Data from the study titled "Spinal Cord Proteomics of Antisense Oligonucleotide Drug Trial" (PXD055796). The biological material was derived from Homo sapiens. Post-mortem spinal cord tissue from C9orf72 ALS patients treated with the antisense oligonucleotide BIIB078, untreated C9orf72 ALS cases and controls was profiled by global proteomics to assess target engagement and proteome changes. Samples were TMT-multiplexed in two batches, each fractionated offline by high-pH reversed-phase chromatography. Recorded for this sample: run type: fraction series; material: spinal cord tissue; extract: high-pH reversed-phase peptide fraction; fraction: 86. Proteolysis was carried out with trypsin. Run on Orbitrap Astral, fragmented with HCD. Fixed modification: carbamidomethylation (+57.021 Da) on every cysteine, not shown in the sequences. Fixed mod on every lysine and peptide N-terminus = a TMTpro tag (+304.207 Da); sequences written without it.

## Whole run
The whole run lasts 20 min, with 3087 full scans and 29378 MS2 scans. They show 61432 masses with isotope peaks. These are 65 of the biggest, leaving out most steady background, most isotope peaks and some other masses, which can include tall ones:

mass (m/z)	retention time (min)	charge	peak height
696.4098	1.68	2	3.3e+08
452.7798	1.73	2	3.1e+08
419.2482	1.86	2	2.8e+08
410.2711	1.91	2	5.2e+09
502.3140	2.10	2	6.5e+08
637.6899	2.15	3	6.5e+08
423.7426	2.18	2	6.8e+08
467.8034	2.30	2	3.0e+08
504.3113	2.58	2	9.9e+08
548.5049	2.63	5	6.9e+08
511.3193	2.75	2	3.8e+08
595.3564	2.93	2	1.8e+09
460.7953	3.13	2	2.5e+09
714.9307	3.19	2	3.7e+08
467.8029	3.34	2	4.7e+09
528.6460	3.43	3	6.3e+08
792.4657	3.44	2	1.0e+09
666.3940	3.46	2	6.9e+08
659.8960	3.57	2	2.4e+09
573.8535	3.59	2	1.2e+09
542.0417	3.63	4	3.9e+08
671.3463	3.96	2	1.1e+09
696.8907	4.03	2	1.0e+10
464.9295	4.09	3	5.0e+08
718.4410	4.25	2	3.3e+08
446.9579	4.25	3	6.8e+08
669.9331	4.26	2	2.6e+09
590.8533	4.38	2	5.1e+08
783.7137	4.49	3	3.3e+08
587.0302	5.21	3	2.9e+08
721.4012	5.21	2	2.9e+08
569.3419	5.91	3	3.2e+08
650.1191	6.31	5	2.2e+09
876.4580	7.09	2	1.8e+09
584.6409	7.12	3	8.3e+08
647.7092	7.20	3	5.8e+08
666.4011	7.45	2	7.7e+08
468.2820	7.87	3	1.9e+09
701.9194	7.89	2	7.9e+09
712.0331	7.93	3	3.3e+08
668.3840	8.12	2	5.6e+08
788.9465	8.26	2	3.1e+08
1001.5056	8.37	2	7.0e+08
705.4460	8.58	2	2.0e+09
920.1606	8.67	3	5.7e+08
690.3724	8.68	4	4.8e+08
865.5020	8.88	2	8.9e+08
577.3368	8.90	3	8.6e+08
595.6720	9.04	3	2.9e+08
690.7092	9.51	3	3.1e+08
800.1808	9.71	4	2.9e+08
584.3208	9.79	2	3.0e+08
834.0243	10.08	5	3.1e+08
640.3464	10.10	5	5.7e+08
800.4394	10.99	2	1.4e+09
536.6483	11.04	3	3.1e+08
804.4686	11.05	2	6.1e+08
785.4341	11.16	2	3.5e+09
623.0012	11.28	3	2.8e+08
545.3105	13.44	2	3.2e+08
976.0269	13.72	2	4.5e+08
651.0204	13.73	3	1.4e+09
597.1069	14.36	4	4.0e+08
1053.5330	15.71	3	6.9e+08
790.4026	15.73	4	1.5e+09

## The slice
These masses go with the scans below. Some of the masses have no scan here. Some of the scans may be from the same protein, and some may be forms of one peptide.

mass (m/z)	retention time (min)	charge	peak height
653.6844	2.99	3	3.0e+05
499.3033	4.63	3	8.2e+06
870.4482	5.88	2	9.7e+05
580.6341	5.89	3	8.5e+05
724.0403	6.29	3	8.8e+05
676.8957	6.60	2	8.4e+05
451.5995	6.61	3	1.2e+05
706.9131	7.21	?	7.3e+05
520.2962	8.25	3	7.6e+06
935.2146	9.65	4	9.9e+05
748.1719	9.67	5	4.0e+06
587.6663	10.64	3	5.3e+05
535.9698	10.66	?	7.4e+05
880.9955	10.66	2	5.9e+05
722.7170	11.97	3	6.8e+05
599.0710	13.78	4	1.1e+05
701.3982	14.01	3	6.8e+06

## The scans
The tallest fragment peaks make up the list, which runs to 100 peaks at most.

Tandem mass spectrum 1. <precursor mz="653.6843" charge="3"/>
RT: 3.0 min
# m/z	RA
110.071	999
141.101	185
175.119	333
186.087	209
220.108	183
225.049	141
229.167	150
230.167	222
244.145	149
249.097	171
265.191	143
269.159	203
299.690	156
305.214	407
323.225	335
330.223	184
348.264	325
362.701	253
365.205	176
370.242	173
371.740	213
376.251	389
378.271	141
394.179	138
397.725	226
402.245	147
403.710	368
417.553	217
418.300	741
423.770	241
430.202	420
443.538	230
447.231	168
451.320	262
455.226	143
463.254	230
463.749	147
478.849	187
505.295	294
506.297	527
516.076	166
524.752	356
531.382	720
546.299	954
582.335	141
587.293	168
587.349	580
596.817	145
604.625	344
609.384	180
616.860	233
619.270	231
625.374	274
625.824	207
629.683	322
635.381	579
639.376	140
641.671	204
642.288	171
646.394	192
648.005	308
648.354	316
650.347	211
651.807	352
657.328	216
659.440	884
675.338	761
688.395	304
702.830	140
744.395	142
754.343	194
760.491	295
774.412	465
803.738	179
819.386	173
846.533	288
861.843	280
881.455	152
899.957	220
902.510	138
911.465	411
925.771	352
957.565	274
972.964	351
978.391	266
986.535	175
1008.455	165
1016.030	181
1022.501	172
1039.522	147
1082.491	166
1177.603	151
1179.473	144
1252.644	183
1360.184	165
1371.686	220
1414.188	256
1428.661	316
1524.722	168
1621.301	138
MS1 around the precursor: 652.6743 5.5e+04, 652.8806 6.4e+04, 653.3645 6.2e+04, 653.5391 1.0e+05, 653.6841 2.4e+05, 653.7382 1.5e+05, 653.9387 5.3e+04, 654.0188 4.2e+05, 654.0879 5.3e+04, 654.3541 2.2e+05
Interpretation: LIQTCQHVEVNASR
ID confidence: 99%
Lower-ranked matches: none
Source protein: E3 ubiquitin-protein ligase Midline-1 (MID1, O15344)
Fragment matches:
* 110.07 = H immonium
* 546.30 = y5
* 659.44 = b3
* 675.34 = y6
* 418.30 = b1
* 531.38 = b2
* 774.41 = y7
* 430.20 = y4-NH3
* 911.47 = y8
* 305.21 = intact tag
* 175.12 = y1
* 1428.66 = y12
* 648.01 = prec-NH3+++
* 760.49 = b4
* 657.33 = y6-H2O
* 1022.50 = y9-NH3
* 642.29 = y11-NH3++
* 1524.72 = y13-NH3
* 447.23 = y4
* 1039.52 = y9
* 902.51 = b5-H2O

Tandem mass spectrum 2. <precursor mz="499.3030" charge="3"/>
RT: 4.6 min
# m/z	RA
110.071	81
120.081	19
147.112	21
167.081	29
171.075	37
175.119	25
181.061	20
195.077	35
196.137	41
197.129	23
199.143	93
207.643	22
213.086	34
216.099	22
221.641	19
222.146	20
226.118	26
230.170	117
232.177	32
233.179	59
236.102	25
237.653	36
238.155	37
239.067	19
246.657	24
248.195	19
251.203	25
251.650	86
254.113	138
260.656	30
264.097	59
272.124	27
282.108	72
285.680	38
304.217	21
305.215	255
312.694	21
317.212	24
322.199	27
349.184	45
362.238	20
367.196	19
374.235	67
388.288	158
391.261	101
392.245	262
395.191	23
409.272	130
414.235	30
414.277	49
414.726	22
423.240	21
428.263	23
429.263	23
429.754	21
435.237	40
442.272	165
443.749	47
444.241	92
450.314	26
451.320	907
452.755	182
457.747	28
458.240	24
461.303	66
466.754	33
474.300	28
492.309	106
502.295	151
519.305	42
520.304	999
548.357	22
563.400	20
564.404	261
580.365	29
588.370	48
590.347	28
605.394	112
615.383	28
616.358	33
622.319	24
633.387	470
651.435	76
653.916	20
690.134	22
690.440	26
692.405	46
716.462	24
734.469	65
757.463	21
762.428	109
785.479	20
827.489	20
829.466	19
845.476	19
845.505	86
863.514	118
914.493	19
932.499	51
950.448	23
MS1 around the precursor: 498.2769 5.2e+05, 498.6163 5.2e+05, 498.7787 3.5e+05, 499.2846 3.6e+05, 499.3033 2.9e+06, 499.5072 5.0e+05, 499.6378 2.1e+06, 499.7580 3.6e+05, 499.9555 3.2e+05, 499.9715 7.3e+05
Interpretation: SQLET[-18.0106]SLK
ID confidence: 90%
Lower-ranked matches: none
Source protein: Aflatoxin B1 aldehyde reductase member 2 (AKR7A2, O43488) (or a close relative)
Fragment matches:
* 520.30 = b2
* 451.32 = y1
* 633.39 = b3
* 392.25 = b1
* 564.40 = y2
* 305.22 = intact tag
* 502.30 = b2-H2O
* 863.51 = y5
* 605.39 = a3
* 762.43 = b4
* 492.31 = a2
* 845.51 = y5-H2O
* 651.44 = y3
* 734.47 = y4
* 932.50 = b6
* 171.08 = int(T[-18.0106]S)
* 195.08 = int(ET[-18.0106]-H2O)
* 213.09 = int(ET[-18.0106])
* 616.36 = b3-NH3
* 615.38 = b3-H2O
* 317.21 = y3-H2O++
* 716.46 = y4-H2O
* 914.49 = b6-H2O

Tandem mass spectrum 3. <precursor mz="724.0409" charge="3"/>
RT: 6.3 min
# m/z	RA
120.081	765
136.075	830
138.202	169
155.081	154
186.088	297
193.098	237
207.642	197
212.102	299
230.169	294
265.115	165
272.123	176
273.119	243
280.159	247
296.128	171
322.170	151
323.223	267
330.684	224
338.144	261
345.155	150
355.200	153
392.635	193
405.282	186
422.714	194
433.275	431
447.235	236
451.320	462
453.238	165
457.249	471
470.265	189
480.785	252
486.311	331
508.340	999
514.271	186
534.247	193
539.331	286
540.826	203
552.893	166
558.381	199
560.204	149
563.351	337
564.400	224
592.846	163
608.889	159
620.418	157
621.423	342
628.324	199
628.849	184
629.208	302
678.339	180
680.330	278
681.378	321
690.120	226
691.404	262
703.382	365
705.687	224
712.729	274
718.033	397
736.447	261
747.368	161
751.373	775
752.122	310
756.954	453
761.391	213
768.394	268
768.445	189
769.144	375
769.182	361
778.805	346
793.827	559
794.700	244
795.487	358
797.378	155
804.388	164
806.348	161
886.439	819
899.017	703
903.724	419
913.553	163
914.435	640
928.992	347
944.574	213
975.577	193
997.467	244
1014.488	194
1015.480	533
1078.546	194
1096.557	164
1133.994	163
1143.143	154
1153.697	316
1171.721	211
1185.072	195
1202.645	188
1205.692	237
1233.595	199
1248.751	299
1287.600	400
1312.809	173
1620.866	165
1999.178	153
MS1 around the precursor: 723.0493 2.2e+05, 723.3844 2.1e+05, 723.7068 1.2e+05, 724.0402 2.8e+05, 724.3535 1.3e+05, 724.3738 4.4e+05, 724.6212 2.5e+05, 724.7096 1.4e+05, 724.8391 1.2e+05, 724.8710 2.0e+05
Interpretation: QTCGYTSGQFDLGK
ID confidence: 99%
Lower-ranked matches: none
Source protein: LHFPL tetraspan subfamily member 6 protein (LHFPL6, Q9Y693)
Fragment matches:
* 508.34 = y2
* 136.08 = Y immonium
* 886.44 = a5
* 751.37 = b4
* 120.08 = F immonium
* 914.44 = b5
* 1015.48 = b6
* 451.32 = y1
* 433.28 = b1
* 1287.60 = b9
* 718.03 = prec-H2O+++
* 621.42 = y3
* 736.45 = y4
* 997.47 = b6-H2O
* 273.12 = int(SGQ)
* 405.28 = a1
* 628.85 = y9++

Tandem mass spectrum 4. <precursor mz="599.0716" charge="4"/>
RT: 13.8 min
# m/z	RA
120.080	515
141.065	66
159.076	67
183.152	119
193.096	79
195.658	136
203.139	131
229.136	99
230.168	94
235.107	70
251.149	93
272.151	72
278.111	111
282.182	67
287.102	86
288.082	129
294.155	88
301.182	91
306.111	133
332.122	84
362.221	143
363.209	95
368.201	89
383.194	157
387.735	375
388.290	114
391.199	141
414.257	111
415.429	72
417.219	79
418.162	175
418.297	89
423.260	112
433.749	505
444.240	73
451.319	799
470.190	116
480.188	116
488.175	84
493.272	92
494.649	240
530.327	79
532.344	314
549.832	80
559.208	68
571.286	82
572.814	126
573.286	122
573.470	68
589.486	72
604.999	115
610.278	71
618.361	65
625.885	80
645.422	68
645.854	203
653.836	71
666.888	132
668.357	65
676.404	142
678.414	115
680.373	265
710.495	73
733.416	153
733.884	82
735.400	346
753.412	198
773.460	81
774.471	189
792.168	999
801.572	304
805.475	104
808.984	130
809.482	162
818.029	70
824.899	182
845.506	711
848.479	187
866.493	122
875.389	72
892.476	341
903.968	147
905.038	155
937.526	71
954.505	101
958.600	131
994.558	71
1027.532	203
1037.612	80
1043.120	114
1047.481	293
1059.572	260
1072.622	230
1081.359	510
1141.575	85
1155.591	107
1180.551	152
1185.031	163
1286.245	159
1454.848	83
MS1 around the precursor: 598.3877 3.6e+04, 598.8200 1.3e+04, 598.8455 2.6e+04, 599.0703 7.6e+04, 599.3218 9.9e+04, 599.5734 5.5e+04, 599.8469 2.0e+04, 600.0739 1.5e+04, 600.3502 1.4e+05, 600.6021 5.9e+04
Interpretation: LNLEAINYMAADGDFK
ID confidence: 99%
Lower-ranked matches: none
Source protein: Galectin-1 (LGALS1, P09382)
Fragment matches:
* 451.32 = y1
* 845.51 = b5
* 120.08 = F immonium
* 532.34 = b2
* 1072.62 = b7
* 1027.53 = y7
* 753.41 = y4-NH3
* 774.47 = b4
* 391.20 = int(INY)
* 958.60 = b6
* 288.08 = int(DGD)
* 480.19 = int(NYMA)
* 418.30 = b1
* 571.29 = y8-NH3++
* 645.42 = b3

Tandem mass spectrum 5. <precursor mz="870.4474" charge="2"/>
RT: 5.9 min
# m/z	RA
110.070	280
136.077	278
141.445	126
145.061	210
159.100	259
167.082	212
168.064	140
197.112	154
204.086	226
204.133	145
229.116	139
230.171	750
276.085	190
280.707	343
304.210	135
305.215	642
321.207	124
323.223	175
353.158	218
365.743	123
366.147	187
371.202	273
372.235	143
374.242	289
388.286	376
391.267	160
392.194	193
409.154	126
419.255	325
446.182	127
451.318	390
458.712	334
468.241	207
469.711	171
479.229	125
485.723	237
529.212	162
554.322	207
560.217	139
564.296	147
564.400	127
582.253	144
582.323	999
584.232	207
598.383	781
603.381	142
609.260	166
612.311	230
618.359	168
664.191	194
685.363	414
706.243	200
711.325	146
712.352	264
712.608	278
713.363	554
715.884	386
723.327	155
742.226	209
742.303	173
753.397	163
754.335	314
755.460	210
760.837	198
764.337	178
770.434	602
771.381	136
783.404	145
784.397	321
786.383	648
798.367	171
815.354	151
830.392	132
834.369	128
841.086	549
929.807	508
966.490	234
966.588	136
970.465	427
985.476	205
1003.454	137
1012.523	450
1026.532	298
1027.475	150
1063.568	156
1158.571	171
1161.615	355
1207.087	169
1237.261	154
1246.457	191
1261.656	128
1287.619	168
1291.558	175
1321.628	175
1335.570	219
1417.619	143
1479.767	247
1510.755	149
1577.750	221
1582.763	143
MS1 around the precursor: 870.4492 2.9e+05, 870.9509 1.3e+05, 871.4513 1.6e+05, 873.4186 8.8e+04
Interpretation: NYMAADGDFK
ID confidence: 99%
Lower-ranked matches: none
Source protein: Galectin-1 (LGALS1, P09382)
Fragment matches:
* 582.32 = b2
* 598.38 = y2
* 305.22 = intact tag
* 770.43 = y4
* 713.36 = b3
* 970.47 = b6
* 685.36 = a3
* 451.32 = y1
* 419.26 = b1
* 784.40 = b4
* 136.08 = Y immonium
* 554.32 = a2
* 366.15 = int(YMA)
* 1321.63 = y9
* 1158.57 = y8
* 753.40 = y4-NH3
* 391.27 = a1
* 1027.48 = b7

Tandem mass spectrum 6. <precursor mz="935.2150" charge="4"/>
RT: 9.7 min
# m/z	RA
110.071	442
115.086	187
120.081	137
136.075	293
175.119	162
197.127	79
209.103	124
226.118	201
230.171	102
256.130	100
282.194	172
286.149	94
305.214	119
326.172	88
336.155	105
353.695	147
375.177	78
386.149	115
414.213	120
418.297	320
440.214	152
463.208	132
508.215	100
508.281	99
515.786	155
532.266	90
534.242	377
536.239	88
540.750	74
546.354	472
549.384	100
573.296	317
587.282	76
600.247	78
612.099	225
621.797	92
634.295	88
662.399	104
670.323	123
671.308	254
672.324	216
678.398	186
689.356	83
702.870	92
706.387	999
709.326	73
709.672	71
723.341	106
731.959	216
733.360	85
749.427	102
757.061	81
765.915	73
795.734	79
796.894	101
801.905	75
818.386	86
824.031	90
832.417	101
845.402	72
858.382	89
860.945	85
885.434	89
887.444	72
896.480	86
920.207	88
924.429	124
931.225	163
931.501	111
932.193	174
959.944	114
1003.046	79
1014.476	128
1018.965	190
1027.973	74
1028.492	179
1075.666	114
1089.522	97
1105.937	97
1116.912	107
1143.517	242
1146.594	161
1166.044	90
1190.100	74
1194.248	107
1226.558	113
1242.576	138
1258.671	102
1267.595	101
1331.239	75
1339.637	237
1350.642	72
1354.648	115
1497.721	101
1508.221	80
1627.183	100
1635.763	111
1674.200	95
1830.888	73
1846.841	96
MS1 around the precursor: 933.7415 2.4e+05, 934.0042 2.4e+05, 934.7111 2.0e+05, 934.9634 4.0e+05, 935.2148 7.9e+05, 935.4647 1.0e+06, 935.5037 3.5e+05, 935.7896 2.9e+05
Interpretation: LQCPQVDLFYLHAPDHGTPVEETLHACQR selected as M+2
ID confidence: 99%
Lower-ranked matches: none
Source protein: Aflatoxin B1 aldehyde reductase member 2 (AKR7A2, O43488)
Fragment matches:
* 706.39 = b3
* 546.35 = b2
* 110.07 = H immonium
* 534.24 = y4
* 418.30 = b1
* 136.08 = Y immonium
* 671.31 = y5
* 1143.52 = y9
* 1339.64 = y11
* 226.12 = int(PQ)
* 1018.97 = y18-H2O++
* 678.40 = a3
* 175.12 = y1
* 440.21 = int(PQVD)
* 1242.58 = y10
* 120.08 = F immonium
* 463.21 = y3
* 1014.48 = y8
* 209.10 = int(HA)
* 670.32 = y11++
* 414.21 = int(YLH)
* 305.21 = intact tag
* 386.15 = int(QCP)
* 931.50 = b5
* 723.34 = y19+++
* 336.16 = y5++
* 1258.67 = b8
* 1497.72 = y13
* 508.22 = int(PDHGT)
* 256.13 = int(GTP)
* 1846.84 = y16
* 286.15 = y2-NH3
* 621.80 = y10++
* 1166.04 = y20++
* 885.43 = y7
* 326.17 = int(PVE)
* 689.36 = b3-NH3
* 197.13 = int(PV)
* 1190.10 = b18-H2O++
* 1027.97 = y18++

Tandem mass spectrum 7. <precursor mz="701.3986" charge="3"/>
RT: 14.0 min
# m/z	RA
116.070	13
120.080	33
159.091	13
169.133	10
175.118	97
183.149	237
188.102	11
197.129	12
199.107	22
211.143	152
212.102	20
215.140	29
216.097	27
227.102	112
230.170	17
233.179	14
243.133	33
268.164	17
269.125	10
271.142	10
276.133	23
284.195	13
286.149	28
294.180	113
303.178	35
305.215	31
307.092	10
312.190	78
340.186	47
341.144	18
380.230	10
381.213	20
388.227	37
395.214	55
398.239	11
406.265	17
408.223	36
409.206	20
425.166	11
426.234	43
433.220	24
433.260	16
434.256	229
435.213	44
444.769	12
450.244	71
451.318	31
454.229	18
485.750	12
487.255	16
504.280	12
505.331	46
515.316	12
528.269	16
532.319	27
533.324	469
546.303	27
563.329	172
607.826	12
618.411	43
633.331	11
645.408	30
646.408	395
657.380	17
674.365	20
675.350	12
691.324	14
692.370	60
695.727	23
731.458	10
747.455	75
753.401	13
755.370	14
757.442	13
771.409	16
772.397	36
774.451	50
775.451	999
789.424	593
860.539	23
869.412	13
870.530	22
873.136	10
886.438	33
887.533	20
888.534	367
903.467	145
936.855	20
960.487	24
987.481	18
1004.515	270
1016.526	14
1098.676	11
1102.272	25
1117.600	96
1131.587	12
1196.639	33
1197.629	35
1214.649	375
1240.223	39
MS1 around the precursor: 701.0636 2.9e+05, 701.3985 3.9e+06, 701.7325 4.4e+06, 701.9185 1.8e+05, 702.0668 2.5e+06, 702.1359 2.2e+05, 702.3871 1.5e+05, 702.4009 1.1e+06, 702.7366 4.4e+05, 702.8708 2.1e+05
Interpretation: EVIELPLTNPELFQR
ID confidence: 99%
Lower-ranked matches: none
Source protein: 26S proteasome regulatory subunit 10B (PSMC6, P62333)
Fragment matches:
* 775.45 = b4
* 789.42 = y6
* 533.32 = b2
* 646.41 = b3
* 1214.65 = y10
* 888.53 = b5
* 1004.52 = y8
* 183.15 = int(LP-CO)
* 434.26 = b1
* 563.33 = y4
* 211.14 = int(LP)
* 903.47 = y7
* 294.18 = int(PLT-H2O)
* 227.10 = int(PE)
* 175.12 = y1
* 1117.60 = y9
* 312.19 = int(PLT)
* 747.46 = a4
* 450.24 = y3
* 692.37 = y5
* 395.21 = y6++
* 340.19 = int(ELP)
* 505.33 = a2
* 426.23 = int(PLTN)
* 618.41 = a3
* 772.40 = y6-NH3
* 1197.63 = y10-NH3
* 303.18 = y2
* 243.13 = int(IE)
* 886.44 = y7-NH3
* 1196.64 = y10-H2O
* 120.08 = F immonium
* 305.22 = intact tag
* 215.14 = int(LT)
* 286.15 = y2-NH3
* 216.10 = int(TN)
* 546.30 = y4-NH3
* 433.22 = y3-NH3
* 276.13 = int(FQ)
* 695.73 = prec-NH3+++
* 860.54 = a5
* 870.53 = b5-H2O
* 199.11 = int(PE-CO)
* 674.37 = y5-H2O
* 212.10 = int(NP)
* 454.23 = int(NPEL)
* 987.48 = y8-NH3
* 341.14 = int(NPE)
* 406.27 = a1
* 771.41 = y6-H2O
* 487.26 = int(PELF)
* 757.44 = b4-H2O
* 197.13 = int(LT-H2O)
* 607.83 = y10++
* 515.32 = b2-H2O
* 675.35 = y5-NH3
* 188.10 = int(TN-CO)
* 1098.68 = b7

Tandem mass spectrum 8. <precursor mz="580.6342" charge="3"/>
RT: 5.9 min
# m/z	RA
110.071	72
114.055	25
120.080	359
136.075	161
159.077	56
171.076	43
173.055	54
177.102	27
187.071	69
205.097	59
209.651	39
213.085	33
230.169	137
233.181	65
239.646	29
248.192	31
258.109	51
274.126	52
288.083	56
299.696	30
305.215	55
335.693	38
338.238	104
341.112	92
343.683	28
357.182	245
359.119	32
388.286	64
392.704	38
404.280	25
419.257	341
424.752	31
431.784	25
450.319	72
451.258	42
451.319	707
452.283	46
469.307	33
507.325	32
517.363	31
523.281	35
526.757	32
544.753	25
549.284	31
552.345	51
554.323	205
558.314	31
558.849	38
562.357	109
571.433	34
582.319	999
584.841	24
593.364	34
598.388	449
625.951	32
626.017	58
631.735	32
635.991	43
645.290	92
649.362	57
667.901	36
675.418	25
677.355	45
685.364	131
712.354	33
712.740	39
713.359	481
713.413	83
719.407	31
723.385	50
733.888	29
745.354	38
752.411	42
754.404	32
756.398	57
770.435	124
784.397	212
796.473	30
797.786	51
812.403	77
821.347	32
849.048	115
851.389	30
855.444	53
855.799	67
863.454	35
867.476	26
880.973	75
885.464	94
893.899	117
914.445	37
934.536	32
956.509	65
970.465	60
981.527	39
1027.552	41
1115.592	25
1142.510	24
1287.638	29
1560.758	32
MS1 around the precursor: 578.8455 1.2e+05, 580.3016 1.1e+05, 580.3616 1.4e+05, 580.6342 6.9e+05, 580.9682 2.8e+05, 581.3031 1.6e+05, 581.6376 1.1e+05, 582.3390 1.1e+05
Same neutral mass as scan 5, in a different charge state and at about the same time. The peaks in common include scan 5's b1, b2, b3, b4, b6, y1, y2 and y4.
Interpretation: NYMAADGDFK
ID confidence: 99%
Lower-ranked matches: none
Source protein: Galectin-1 (LGALS1, P09382)
Fragment matches:
* 582.32 = b2
* 451.32 = y1
* 713.36 = b3
* 598.39 = y2
* 120.08 = F immonium
* 419.26 = b1
* 784.40 = b4
* 554.32 = a2
* 136.08 = Y immonium
* 685.36 = a3
* 770.44 = y4
* 885.46 = y5
* 713.41 = y3
* 187.07 = int(AD)
* 956.51 = y6
* 970.47 = b6
* 756.40 = a4
* 159.08 = int(AD-CO)
* 288.08 = int(DGD)
* 305.22 = intact tag
* 173.06 = int(DG)
* 258.11 = int(AAD)
* 359.12 = int(ADGD)
* 299.70 = y2++
* 1142.51 = b8

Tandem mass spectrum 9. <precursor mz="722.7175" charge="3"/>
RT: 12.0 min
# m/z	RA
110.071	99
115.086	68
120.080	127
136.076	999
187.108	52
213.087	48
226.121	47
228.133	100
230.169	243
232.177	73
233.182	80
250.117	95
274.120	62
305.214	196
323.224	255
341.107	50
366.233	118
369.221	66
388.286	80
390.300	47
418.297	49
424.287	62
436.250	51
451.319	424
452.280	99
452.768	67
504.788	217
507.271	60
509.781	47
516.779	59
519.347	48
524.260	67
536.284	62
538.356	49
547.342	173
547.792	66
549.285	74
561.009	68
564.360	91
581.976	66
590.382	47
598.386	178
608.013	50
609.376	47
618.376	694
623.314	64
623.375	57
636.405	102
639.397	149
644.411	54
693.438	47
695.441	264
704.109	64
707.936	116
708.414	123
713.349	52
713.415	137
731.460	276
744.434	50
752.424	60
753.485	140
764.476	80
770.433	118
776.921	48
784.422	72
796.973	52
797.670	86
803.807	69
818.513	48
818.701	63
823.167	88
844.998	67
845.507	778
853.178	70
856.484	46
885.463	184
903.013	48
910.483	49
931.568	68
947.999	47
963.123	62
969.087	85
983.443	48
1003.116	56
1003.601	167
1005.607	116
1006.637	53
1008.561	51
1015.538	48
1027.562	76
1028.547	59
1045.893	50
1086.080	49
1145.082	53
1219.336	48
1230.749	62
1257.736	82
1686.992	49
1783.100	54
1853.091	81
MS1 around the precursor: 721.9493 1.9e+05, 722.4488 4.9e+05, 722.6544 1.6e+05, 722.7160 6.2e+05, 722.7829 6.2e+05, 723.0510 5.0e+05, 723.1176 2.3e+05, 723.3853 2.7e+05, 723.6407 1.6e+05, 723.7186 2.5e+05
Against scan 4, the neutral mass is about 227.13 Da lighter. Recurring here: scan 4's b1 and y1. Shifted by that mass: scan 4's b4 to 547.34 (b2 here), b5 to 618.38 (b3 here), b6 to 731.46 (b4 here), b7 to 845.51 (b5 here).
Interpretation: LEAINYMAADGDFK
ID confidence: 99%
Lower-ranked matches: none
Source protein: Galectin-1 (LGALS1, P09382)
Fragment matches:
* 136.08 = Y immonium
* 845.51 = b5
* 618.38 = b3
* 451.32 = y1
* 731.46 = b4
* 305.21 = intact tag
* 885.46 = y5
* 598.39 = y2
* 547.34 = b2
* 713.42 = y3
* 120.08 = F immonium
* 770.43 = y4
* 274.12 = int(MAA)
* 752.42 = y4-H2O
* 1008.56 = b6
* 418.30 = b1
* 519.35 = a2
* 390.30 = a1
* 590.38 = a3

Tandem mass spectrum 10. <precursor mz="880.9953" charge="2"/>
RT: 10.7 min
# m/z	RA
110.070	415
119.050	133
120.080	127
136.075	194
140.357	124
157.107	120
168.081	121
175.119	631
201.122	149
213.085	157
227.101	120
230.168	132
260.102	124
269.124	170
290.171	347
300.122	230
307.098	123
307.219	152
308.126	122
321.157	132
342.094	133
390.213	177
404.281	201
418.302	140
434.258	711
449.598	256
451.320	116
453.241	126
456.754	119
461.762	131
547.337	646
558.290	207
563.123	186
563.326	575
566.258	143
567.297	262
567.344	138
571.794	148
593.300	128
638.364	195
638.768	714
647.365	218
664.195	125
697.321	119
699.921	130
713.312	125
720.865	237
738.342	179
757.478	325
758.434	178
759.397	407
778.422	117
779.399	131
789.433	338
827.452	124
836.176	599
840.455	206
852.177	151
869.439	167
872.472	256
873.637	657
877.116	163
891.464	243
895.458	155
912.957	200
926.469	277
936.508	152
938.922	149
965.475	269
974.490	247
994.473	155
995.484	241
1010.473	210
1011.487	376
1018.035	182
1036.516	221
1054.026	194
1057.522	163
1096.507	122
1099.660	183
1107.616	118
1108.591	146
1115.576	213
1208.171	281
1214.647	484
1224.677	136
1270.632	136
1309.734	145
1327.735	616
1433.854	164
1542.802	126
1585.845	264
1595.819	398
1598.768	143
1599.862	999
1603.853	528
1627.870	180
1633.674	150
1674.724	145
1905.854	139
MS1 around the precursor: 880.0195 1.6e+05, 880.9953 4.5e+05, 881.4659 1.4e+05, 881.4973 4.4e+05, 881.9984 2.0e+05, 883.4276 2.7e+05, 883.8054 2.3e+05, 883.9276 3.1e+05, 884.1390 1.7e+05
Against scan 7, this peptide measures about 341.20 Da lighter. Shared peaks include that scan's b1, y1, y4, y6 and y10. Shifted by that mass: that scan's b5 to 547.34 (b2 here), b7 to 757.48 (b4 here).
Interpretation: ELPLTNPELFQR
ID confidence: 99%
Lower-ranked matches: none
Source protein: 26S proteasome regulatory subunit 10B (PSMC6, P62333)
Fragment matches:
* 434.26 = b1
* 547.34 = b2
* 175.12 = y1
* 1327.74 = y11
* 563.33 = y4
* 1214.65 = y10
* 789.43 = y6
* 757.48 = b4
* 872.47 = prec-NH3++
* 1309.73 = y11-H2O
* 120.08 = F immonium
* 157.11 = y1-H2O

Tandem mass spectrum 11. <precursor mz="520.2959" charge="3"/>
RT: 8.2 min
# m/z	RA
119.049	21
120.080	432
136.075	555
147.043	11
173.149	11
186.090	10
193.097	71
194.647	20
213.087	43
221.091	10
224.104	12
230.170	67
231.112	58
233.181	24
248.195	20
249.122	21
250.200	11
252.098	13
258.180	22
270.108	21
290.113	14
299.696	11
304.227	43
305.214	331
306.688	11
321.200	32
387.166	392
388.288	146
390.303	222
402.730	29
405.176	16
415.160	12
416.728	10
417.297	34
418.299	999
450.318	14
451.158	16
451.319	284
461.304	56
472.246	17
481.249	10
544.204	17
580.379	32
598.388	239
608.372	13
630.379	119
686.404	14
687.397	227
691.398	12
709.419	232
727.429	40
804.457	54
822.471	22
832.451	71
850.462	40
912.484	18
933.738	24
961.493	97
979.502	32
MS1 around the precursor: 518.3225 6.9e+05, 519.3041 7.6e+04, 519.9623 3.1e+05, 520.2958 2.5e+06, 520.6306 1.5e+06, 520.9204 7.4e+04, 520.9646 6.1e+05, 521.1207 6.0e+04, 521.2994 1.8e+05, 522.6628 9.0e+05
Interpretation: LPDGYE[-18.0106]FK
ID confidence: 85%
Lower-ranked matches: another sequence or form, probability 15%
Source protein: Galectin-1 (LGALS1, P09382)
Fragment matches:
* 418.30 = b1
* 136.08 = Y immonium
* 120.08 = F immonium
* 305.21 = intact tag
* 451.32 = y1
* 598.39 = y2
* 709.42 = y3
* 687.40 = b4
* 390.30 = a1
* 630.38 = b3
* 961.49 = b6
* 193.10 = int(GY-CO)
* 832.45 = b5-H2O
* 213.09 = int(PD)
* 850.46 = b5
* 580.38 = y2-H2O
* 822.47 = a5
* 270.11 = int(PDG)
* 912.48 = y5-NH3
* 544.20 = int(PDGYE[-18.0106])
* 299.70 = y2++
* 221.09 = int(GY)

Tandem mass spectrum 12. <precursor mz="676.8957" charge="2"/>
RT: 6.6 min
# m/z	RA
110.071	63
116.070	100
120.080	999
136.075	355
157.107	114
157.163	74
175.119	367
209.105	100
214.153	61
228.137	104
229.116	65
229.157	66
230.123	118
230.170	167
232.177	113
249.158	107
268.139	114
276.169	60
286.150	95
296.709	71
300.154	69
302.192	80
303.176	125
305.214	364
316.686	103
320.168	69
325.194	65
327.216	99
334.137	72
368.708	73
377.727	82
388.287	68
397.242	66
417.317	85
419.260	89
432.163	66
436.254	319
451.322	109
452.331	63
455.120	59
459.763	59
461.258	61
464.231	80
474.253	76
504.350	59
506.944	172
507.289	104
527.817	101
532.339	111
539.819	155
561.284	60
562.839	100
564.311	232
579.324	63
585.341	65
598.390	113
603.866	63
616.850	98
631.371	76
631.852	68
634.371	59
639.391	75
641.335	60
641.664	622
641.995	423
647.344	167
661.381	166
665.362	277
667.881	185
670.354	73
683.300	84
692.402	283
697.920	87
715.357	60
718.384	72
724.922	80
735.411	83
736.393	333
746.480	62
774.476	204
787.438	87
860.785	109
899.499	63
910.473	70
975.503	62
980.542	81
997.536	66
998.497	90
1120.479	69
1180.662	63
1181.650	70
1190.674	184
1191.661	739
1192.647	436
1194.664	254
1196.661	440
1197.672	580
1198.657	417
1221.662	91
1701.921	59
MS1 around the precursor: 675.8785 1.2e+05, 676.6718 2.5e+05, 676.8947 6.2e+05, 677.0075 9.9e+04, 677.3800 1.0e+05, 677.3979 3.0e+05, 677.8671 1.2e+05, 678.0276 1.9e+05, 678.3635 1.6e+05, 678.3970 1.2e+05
Interpretation: NIEIYIQR
ID confidence: 90%
Lower-ranked matches: none
Source protein: Bridge-like lipid transfer protein family member 2 (BLTP2, Q14667)
Fragment matches:
* 175.12 = y1
* 305.21 = intact tag
* 136.08 = Y immonium
* 692.40 = y5
* 774.48 = b4
* 667.88 = prec-H2O++
* 661.38 = b3
* 303.18 = y2
* 157.11 = y1-H2O
* 532.34 = b2
* 286.15 = y2-NH3
* 419.26 = b1
* 579.32 = y4
* 504.35 = a2

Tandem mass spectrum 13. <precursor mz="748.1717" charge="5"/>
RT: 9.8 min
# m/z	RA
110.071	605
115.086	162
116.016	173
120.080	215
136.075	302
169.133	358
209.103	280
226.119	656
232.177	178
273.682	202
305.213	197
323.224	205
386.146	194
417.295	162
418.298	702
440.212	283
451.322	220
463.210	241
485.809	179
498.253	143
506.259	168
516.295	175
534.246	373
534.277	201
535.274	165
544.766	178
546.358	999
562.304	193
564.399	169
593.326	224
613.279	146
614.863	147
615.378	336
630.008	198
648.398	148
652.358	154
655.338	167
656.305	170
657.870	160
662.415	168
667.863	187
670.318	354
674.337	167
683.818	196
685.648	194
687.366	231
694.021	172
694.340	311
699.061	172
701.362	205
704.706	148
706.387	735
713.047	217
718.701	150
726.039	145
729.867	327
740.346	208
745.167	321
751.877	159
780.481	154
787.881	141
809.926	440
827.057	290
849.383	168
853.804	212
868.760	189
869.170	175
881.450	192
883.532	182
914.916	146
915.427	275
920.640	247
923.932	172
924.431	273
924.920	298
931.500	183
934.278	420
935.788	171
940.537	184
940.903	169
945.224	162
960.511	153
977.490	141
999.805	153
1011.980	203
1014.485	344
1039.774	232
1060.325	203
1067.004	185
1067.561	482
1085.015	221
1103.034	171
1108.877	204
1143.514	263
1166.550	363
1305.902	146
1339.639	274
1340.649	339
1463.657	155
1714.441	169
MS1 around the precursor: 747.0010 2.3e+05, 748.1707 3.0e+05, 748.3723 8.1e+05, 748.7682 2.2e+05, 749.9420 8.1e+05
Interpretation: LQCPQVDLFYLHAPDHGTPVEETLHACQR selected as M+1
ID confidence: 90%
Lower-ranked matches: none
Source protein: Aflatoxin B1 aldehyde reductase member 2 (AKR7A2, O43488)
Fragment matches:
* 546.36 = b2
* 706.39 = b3
* 418.30 = b1
* 110.07 = H immonium
* 534.25 = y4
* 670.32 = y11++
* 1014.49 = y8
* 1340.65 = y11 M+1
* 136.08 = Y immonium
* 440.21 = int(PQVD)
* 915.43 = y16-NH3++
* 1339.64 = y11
* 924.43 = y16++ M+1
* 1143.51 = y9
* 463.21 = y3
* 120.08 = F immonium
* 740.35 = y13-H2O++
* 305.21 = intact tag
* 685.65 = y18+++
* 931.50 = b5
* 923.93 = y16++
* 935.79 = y24+++
* 914.92 = y16-H2O++
* 613.28 = y10-NH3++

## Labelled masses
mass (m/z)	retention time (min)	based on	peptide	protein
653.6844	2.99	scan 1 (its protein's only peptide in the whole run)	LIQTCQHVEVNASR	MID1 (rests on one peptide)
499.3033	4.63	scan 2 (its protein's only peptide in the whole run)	SQLET[-18.0106]SLK	AKR7A2 (or a close relative) (rests on one peptide)
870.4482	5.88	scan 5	NYMAADGDFK	LGALS1
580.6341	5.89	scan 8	NYMAADGDFK	LGALS1
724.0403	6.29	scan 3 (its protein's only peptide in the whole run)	QTCGYTSGQFDLGK	LHFPL6 (rests on one peptide)
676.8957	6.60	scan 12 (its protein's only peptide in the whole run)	NIEIYIQR	BLTP2 (rests on one peptide)
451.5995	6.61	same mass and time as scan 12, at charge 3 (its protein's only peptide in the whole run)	NIEIYIQR	BLTP2 (rests on one peptide)
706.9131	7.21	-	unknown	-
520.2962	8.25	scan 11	LPDGYE[-18.0106]FK	LGALS1
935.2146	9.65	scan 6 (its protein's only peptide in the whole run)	LQCPQVDLFYLHAPDHGTPVEETLHACQR selected as M+2	AKR7A2 (rests on one peptide)
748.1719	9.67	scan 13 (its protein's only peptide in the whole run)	LQCPQVDLFYLHAPDHGTPVEETLHACQR selected as M+1	AKR7A2 (rests on one peptide)
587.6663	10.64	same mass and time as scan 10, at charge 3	ELPLTNPELFQR	PSMC6
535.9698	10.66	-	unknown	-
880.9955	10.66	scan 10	ELPLTNPELFQR	PSMC6
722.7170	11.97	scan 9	LEAINYMAADGDFK	LGALS1
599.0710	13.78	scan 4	LNLEAINYMAADGDFK	LGALS1
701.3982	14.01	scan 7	EVIELPLTNPELFQR	PSMC6

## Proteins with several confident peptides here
- Scans 2, 6 and 13: 2 peptides of Aflatoxin B1 aldehyde reductase member 2 (AKR7A2, O43488). These scans cover residues 121-128 and 130-158 of its 359 residues. 1 of the peptides could also come from a close relative.
- Scans 4, 5, 8, 9 and 11: 4 peptides of Galectin-1 (LGALS1, P09382). These scans cover residues 101-108 and 113-128 of its 135 residues.
- Scans 7 and 10: 2 peptides of 26S proteasome regulatory subunit 10B (PSMC6, P62333). These scans cover residues 147-161 of its 389 residues.